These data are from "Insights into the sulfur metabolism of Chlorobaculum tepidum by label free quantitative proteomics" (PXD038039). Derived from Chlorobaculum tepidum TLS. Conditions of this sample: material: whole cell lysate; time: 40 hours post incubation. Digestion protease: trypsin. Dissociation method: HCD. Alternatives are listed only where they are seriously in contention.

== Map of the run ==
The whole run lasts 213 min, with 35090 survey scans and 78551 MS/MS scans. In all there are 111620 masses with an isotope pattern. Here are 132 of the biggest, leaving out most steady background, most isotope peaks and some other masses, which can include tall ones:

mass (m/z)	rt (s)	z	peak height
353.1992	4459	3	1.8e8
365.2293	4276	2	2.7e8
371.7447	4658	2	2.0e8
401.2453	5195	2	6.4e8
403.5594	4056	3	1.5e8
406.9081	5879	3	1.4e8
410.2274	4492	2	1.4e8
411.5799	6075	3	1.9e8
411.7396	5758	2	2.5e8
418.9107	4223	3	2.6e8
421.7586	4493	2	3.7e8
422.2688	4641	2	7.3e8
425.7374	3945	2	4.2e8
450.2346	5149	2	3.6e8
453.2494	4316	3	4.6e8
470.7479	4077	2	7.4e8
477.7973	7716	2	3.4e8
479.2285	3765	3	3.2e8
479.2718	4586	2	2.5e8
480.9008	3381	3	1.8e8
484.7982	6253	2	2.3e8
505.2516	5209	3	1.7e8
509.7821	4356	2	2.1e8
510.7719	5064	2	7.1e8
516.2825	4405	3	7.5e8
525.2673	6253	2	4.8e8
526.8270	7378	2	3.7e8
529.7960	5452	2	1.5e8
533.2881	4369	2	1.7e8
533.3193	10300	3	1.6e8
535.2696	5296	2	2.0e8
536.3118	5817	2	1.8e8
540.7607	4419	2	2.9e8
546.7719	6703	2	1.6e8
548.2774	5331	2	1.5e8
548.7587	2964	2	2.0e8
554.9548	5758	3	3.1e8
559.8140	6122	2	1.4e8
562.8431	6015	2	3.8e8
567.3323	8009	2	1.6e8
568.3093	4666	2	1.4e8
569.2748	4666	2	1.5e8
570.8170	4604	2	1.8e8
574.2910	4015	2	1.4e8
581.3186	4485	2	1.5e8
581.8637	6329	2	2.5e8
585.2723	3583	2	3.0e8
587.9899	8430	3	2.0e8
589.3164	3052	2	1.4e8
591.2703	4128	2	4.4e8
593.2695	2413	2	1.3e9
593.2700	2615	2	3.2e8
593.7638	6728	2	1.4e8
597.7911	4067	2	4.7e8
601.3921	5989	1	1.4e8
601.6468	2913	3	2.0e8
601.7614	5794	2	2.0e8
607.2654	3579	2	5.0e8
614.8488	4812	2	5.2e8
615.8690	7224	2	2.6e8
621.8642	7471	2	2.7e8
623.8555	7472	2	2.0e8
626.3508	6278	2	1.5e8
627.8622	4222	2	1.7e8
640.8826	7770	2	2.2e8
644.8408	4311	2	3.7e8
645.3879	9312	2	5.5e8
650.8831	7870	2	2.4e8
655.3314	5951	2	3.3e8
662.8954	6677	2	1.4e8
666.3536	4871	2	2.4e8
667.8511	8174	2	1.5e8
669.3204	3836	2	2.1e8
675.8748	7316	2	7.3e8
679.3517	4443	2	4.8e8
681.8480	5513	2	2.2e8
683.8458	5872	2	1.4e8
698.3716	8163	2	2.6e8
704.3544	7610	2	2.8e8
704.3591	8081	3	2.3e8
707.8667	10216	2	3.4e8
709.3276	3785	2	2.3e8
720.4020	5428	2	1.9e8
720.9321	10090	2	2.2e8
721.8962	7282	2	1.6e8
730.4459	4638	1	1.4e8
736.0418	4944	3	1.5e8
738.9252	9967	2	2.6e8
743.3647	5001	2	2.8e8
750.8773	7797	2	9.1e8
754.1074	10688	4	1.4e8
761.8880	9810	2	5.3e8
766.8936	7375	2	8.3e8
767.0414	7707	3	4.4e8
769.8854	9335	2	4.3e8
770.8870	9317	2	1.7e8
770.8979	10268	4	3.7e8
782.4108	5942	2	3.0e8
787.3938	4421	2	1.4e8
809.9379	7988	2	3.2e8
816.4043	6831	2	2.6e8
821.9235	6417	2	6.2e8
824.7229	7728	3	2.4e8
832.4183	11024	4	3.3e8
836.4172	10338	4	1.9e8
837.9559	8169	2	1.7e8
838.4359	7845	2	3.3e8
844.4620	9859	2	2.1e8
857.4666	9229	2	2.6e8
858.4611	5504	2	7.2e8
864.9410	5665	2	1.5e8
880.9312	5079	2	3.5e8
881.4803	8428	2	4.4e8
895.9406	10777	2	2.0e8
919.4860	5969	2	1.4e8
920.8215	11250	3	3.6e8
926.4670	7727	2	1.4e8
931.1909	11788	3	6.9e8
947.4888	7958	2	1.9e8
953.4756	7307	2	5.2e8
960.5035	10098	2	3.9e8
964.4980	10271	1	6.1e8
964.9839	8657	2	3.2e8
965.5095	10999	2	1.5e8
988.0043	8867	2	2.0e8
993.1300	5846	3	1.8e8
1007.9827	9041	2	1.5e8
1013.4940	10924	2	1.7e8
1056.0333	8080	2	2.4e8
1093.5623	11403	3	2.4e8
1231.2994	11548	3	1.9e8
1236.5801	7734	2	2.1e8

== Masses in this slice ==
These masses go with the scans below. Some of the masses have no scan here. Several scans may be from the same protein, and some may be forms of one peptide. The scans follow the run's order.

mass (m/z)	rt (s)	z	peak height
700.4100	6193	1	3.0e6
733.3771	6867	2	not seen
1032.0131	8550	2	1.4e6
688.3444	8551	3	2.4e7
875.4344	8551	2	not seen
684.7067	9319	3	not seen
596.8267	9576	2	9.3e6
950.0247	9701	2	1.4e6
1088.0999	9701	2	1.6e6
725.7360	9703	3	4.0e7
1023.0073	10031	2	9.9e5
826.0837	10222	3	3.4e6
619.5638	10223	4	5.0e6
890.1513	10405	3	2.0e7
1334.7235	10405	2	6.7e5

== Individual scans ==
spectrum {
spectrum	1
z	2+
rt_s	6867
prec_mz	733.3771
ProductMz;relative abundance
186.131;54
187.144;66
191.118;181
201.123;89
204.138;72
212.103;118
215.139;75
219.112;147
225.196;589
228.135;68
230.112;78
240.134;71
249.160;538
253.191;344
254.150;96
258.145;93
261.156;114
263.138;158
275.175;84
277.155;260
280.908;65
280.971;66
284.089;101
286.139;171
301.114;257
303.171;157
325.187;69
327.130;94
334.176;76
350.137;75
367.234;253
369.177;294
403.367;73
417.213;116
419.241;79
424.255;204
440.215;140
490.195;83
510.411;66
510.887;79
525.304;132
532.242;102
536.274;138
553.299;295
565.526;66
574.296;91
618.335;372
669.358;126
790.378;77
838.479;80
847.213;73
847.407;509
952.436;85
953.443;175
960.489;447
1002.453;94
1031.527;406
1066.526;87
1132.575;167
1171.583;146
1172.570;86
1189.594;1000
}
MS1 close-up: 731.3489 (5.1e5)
Match: YLGTALNDAQRPF [0.99]
Fragment ions:
- 1189.594: y11
- 249.160: a2
- 847.407: y7
- 960.489: y8
- 1031.527: y9
- 618.335: y5
- 277.155: b2
- 301.114: int NDA
- 1132.575: y10
- 263.138: y2
- 1171.583: y11-H2O
- 212.103: int GTA-H2O
- 417.213: b4-H2O
- 1172.570: y11-NH3
- 419.241: y3
- 230.112: int GTA
- 334.176: b3
- 228.135: int LN

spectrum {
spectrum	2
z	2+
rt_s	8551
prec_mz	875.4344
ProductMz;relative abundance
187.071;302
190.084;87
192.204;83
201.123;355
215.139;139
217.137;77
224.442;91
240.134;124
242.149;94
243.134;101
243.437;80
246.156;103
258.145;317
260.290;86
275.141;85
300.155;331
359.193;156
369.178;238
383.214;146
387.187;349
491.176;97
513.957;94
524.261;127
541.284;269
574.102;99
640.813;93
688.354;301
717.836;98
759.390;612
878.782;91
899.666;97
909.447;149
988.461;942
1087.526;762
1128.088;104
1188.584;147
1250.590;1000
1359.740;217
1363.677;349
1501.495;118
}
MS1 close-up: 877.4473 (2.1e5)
Match: SLGEIYVNDAFGTAHR [0.98]
Fragment ions:
- 1250.590: y11
- 988.461: y9
- 1087.526: y10
- 759.390: y7
- 201.123: b2
- 1363.677: y12
- 387.187: b4
- 300.155: int LGE
- 258.145: b3
- 187.071: int GE
- 688.354: y6
- 541.284: y5
- 369.178: b4-H2O
- 359.193: a4
- 383.214: y3
- 215.139: int EI-CO
- 524.261: y5-NH3
- 240.134: b3-H2O
- 243.134: int EI

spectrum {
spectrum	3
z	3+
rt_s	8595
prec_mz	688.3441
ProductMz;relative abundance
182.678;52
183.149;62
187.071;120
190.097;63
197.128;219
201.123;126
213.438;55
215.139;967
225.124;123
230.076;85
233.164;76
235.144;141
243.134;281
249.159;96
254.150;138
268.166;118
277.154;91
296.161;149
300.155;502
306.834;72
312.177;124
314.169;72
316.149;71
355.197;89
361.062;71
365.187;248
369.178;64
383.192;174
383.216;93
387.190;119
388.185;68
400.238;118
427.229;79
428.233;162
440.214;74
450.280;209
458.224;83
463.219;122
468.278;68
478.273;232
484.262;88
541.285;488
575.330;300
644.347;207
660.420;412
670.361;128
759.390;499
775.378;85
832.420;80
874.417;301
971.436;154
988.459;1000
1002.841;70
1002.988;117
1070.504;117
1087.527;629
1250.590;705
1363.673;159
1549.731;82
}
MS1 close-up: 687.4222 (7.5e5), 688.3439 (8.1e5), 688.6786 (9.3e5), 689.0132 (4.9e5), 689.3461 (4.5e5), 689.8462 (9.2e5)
Compared with scan 2, this peptide measures about 313.16 Da heavier. Shared peaks include scan 2's y3, y5, y7, y9, y10, y11 and y12.
Match: ELASLGEIYVNDAFGTAHR [0.99]
Fragment ions:
- 988.459: y9
- 215.139: a2
- 1250.590: y11
- 1087.527: y10
- 300.155: int LGE
- 759.390: y7
- 541.285: y5
- 874.417: y8
- 243.134: b2
- 383.192: b4-H2O
- 1363.673: y12
- 971.436: y9-NH3
- 296.161: b3-H2O
- 201.123: int SL
- 312.177: y2
- 225.124: b2-H2O
- 463.219: int GEIY
- 187.071: int GE
- 387.190: int SLGE
- 1070.504: y10-NH3
- 249.159: int IY-CO
- 383.216: y3
- 277.154: int IY
- 484.262: y4
- 230.076: int ND
- 775.378: y14^2+
- 1549.731: y14
- 314.169: b3

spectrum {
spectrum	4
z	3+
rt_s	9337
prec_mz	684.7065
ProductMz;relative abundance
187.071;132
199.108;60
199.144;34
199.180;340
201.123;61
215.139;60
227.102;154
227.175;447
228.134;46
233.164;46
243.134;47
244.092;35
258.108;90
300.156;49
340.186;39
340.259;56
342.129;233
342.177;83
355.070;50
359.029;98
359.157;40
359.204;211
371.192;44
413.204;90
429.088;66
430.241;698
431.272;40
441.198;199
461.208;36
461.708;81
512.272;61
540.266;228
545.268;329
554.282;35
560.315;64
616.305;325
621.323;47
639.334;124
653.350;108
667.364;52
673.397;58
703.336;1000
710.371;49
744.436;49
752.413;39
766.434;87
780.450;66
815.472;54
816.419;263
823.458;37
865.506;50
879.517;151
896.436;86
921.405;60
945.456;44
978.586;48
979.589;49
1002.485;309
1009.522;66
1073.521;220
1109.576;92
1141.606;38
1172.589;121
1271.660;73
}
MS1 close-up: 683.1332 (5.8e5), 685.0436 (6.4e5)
Match: LLLPEDVVVAGEISADAPSR selected as M+1 [0.99]
Fragment ions:
- 703.336: y7
- 430.241: y4
- 227.175: b2
- 199.180: a2
- 545.268: y5
- 616.305: y6
- 1002.485: y10
- 816.419: y8
- 342.129: int PED
- 540.266: int PEDVV
- 1073.521: y11
- 359.204: y3
- 441.198: int PEDV
- 227.102: int PE
- 879.517: b8
- 187.071: int GE
- 639.334: int PEDVVV
- 1172.589: y12
- 258.108: int AGE
- 342.177: y3-NH3
- 1271.660: y13
- 780.450: b7
- 201.123: int IS
- 215.139: int EI-CO
- 199.108: int PE-CO
- 340.259: b3
- 300.156: int GEI
- 979.589: b9 iso1
- 978.586: b9
- 243.134: int EI
- 228.134: int VAG
- 945.456: y9
- 371.192: int AGEI
- 340.186: int LPE
- 199.144: int VV

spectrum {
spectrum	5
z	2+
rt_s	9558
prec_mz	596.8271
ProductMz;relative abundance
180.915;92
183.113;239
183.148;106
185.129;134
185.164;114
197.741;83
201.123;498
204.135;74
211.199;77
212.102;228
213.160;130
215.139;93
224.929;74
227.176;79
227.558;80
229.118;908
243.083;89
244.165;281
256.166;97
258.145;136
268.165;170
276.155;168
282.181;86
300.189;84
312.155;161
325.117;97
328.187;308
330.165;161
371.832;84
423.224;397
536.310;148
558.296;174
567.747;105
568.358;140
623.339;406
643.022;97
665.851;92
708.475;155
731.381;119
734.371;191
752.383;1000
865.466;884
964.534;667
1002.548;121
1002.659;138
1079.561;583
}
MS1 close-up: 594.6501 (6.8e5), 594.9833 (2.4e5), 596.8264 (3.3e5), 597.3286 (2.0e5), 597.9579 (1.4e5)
Match: IDVLESLFEK [0.99]
Fragment ions:
- 752.383: y6
- 229.118: b2
- 865.466: y7
- 964.534: y8
- 1079.561: y9
- 201.123: a2
- 623.339: y5
- 423.224: y3
- 328.187: b3
- 734.371: y6-H2O
- 276.155: y2
- 312.155: int LES-H2O
- 330.165: int LES
- 536.310: y4
- 258.145: y2-H2O
- 213.160: int VL
- 185.164: int VL-CO
- 300.189: a3

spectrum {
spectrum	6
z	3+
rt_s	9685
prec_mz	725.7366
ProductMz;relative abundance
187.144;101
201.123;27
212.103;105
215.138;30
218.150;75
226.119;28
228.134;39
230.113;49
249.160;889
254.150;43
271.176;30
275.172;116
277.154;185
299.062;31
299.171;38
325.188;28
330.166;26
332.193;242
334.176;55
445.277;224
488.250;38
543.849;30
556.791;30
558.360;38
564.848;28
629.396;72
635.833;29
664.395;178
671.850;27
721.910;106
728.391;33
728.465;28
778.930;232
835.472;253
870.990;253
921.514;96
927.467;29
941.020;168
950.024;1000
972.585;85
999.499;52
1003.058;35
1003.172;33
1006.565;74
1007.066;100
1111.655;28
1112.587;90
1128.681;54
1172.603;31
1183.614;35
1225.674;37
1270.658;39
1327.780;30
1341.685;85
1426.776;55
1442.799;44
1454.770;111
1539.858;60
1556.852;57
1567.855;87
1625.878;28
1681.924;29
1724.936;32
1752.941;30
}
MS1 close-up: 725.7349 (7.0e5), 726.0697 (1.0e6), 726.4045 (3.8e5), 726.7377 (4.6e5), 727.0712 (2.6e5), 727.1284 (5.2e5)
Against scan 1, the neutral mass is about 709.45 Da heavier. The peaks in common include scan 1's b2 and b3. Moved by the same mass: that scan's y2 to 972.585 (y10 here), y3 to 1128.681 (y11 here), y5 to 1327.780 (y13 here), y7 to 1556.852 (y15 here).
Match: YLGTALNDAQRPFVAILGGAK [0.99]
Fragment ions:
- 950.024: y19^2+
- 249.160: a2
- 835.472: y16^2+
- 870.990: y17^2+
- 332.193: y4
- 778.930: y15^2+
- 445.277: y5
- 277.154: b2
- 664.395: y13^2+
- 941.020: y19-H2O^2+
- 275.172: y3
- 721.910: y14^2+
- 212.103: int GTA-H2O
- 1007.066: y20^2+ iso1
- 921.514: y18^2+
- 972.585: y10
- 218.150: y2
- 1006.565: y20^2+
- 629.396: y7
- 1556.852: y15
- 334.176: b3
- 1128.681: y11
- 230.113: int GTA
- 1442.799: y14
- 228.134: int LN
- 299.171: int ALN
- 558.360: y6
- 488.250: b5-H2O
- 1327.780: y13
- 564.848: y11^2+
- 728.465: y8
- 1111.655: y11-NH3
- 201.123: y2-NH3

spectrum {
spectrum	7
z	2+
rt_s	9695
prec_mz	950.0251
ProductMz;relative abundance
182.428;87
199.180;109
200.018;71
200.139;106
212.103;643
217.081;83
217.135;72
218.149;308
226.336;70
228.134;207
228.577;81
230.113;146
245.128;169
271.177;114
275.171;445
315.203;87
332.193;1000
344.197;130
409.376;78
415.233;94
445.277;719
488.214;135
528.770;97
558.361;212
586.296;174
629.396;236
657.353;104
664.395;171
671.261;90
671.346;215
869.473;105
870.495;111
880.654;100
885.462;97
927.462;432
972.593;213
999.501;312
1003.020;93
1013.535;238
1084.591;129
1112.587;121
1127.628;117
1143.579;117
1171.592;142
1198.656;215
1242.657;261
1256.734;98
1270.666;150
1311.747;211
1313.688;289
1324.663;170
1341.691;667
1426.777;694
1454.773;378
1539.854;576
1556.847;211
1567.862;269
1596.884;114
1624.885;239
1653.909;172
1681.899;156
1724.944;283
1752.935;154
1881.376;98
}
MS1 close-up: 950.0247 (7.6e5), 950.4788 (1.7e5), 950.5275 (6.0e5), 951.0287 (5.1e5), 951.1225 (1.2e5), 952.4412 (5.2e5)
Compared with scan 6, this peptide measures about 276.15 Da lighter. Recurring here: that scan's y3, y4, y5, y6, y7, y10, y13^2+ and y15.
Match: GTALNDAQRPFVAILGGAK [0.99]
Fragment ions:
- 332.193: y4
- 445.277: y5
- 1426.777: a14
- 1341.691: b13
- 212.103: b3-H2O
- 1539.854: a15
- 275.171: y3
- 927.462: b9
- 1454.773: b14
- 218.149: y2
- 1313.688: a13
- 1724.944: a18
- 1567.862: b15
- 1624.885: b16
- 629.396: y7
- 671.346: b13^2+
- 972.593: y10
- 558.361: y6
- 1556.847: y15
- 228.134: int LN
- 586.296: b11^2+
- 1653.909: a17
- 664.395: y13^2+
- 1324.663: b13-NH3
- 245.128: int PF
- 1681.899: b17
- 1752.935: b18
- 230.113: b3
- 1171.592: b11
- 344.197: int PFV
- 1596.884: a16
- 200.139: y2-H2O
- 1256.734: y12
- 415.233: int PFVA
- 217.135: int PF-CO

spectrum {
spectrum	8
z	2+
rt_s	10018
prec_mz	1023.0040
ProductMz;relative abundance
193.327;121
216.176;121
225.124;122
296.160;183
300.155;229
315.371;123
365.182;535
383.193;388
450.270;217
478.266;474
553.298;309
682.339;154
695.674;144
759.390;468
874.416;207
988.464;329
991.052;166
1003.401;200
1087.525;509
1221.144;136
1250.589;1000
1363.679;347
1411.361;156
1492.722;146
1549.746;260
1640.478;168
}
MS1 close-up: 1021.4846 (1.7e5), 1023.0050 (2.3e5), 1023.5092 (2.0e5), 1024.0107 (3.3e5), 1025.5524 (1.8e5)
Compared with scan 3, the neutral mass is about 18.02 Da lighter. Recurring here: that scan's y7, y8, y9, y10, y11, y12 and y14. Moved by the same mass: that scan's b2 to 225.124, b3 to 296.160.
Match: (-18.01)-ELASLGEIYVNDAFGTAHR [0.75]
Fragment ions:
- 1250.589: y11
- 365.182: b4-H2O
- 1087.525: y10
- 478.266: b5-H2O
- 759.390: y7
- 383.193: b4
- 1363.679: y12
- 988.464: y9
- 553.298: b6
- 1549.746: y14
- 300.155: int LGE
- 874.416: y8
- 296.160: b3
- 682.339: b7
- 1492.722: y13
- 225.124: b2

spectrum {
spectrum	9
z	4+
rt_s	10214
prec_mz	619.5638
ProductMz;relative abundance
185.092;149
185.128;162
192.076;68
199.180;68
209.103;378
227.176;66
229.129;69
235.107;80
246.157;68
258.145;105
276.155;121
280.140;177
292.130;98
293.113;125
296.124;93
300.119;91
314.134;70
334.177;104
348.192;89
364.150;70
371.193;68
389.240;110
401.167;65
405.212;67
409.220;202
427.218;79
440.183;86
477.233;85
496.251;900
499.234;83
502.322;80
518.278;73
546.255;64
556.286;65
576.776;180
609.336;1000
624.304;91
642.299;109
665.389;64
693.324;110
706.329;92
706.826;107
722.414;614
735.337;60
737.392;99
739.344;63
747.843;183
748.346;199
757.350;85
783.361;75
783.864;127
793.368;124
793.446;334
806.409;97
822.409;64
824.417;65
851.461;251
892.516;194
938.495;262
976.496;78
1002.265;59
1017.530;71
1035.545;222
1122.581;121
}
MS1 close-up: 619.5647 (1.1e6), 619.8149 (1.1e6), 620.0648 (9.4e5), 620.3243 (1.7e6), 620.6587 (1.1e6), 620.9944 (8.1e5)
Match: AHASTEGITHFMQTAVAGYLIEK [0.99]
Fragment ions:
- 722.414: y6
- 209.103: b2
- 793.446: y7
- 409.220: int GITH
- 748.346: b14-NH3^2+
- 892.516: y8
- 747.843: b14-H2O^2+
- 576.776: b11^2+
- 280.140: b3
- 783.864: b15-NH3^2+
- 276.155: y2
- 389.240: y3
- 642.299: b12^2+
- 706.826: b13^2+ iso1
- 258.145: y2-H2O
- 334.177: int GYL
- 292.130: int AGY
- 706.329: b13^2+
- 502.322: y4
- 783.361: b15-H2O^2+
- 405.212: int AGYL
- 665.389: y5

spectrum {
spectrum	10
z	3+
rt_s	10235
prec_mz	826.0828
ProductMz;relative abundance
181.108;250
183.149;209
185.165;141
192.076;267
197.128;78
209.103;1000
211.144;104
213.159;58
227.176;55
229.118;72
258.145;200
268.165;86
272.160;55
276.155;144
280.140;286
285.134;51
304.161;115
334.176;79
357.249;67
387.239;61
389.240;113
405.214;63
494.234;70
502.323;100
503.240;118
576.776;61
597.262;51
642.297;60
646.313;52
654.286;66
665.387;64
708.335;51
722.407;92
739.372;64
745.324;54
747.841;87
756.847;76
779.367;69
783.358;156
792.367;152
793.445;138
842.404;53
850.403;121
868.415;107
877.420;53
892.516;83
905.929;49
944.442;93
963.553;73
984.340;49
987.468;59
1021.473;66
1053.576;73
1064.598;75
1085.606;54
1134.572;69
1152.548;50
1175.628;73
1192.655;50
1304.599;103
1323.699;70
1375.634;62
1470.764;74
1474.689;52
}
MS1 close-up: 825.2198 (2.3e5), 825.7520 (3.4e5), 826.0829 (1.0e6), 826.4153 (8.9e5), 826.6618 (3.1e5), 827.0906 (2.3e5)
Match: AHASTEGITHFMQTAVAGYLIEK selected as M+1 [0.99]
Fragment ions:
- 209.103: b2
- 280.140: b3
- 181.108: a2
- 258.145: y2-H2O
- 783.358: b15-H2O^2+
- 792.367: b15^2+
- 276.155: y2
- 793.445: y7
- 850.403: b9-H2O
- 503.240: b10^2+
- 389.240: y3
- 868.415: b9
- 502.323: y4
- 722.407: y6
- 747.841: b14-H2O^2+
- 892.516: y8
- 334.176: int GYL
- 756.847: b14^2+
- 1064.598: y10
- 1470.764: y13
- 963.553: y9
- 1175.628: y11-NH3
- 1323.699: y12
- 494.234: b10-H2O^2+
- 654.286: b7
- 665.387: y5
- 405.214: int AGYL
- 576.776: b11^2+
- 642.297: b12^2+
- 987.468: b19^2+
- 272.160: int GIT
- 227.176: int LI
- 877.420: b17^2+
- 285.134: int HF
- 597.262: b6
- 1152.548: b11
- 1192.655: y11
- 905.929: b18^2+

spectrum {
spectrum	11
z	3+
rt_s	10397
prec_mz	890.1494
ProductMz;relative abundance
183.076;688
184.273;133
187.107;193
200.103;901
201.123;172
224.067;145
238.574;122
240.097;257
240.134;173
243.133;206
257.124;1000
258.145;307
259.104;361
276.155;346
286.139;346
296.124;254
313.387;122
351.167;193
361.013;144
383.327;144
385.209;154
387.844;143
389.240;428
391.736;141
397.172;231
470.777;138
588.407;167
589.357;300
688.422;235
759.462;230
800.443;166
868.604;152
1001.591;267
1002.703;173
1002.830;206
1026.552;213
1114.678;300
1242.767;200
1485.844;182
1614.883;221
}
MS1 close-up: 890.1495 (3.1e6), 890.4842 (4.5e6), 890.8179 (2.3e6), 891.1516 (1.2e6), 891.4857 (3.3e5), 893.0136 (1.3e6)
Match: AQGLDVGNSLVEENKLELAVSLLEK [0.99]
Fragment ions:
- 257.124: b3
- 200.103: b2
- 183.076: b2-NH3
- 389.240: y3
- 259.104: int GNS
- 276.155: y2
- 286.139: int GLD
- 258.145: y2-H2O
- 1114.678: y10
- 589.357: y5
- 1001.591: y9
- 240.097: b3-NH3
- 688.422: y6
- 759.462: y7
- 1614.883: y14
- 243.133: int LE
- 1242.767: y11
- 187.107: int VS
- 1485.844: y13
- 201.123: int SL
- 385.209: int GLDV

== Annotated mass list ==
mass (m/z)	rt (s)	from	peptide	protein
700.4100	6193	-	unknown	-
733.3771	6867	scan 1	YLGTALNDAQRPF	pgk
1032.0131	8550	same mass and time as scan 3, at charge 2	ELASLGEIYVNDAFGTAHR	pgk
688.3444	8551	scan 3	ELASLGEIYVNDAFGTAHR	pgk
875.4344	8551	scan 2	SLGEIYVNDAFGTAHR	pgk
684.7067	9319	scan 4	LLLPEDVVVAGEISADAPSR selected as M+1	pgk
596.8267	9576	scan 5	IDVLESLFEK	pgk
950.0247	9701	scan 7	GTALNDAQRPFVAILGGAK	pgk
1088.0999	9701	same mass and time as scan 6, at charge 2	YLGTALNDAQRPFVAILGGAK	pgk
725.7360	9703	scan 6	YLGTALNDAQRPFVAILGGAK	pgk
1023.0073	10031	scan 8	(-18.01)-ELASLGEIYVNDAFGTAHR (uncertain)	pgk, if the peptide is right
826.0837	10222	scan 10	AHASTEGITHFMQTAVAGYLIEK selected as M+1	pgk
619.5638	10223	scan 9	AHASTEGITHFMQTAVAGYLIEK	pgk
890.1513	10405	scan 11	AQGLDVGNSLVEENKLELAVSLLEK	pgk
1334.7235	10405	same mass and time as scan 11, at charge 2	AQGLDVGNSLVEENKLELAVSLLEK	pgk

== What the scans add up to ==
- Scans 1, 2, 3, 4, 5, 6, 7, 9, 10 and 11: 9 peptides of Phosphoglycerate kinase (pgk, Q8KAE1). These scans cover residues 134-175, 179-199, 204-213, 230-254 and 262-281 of its 397 residues. Scan 8 may belong here too.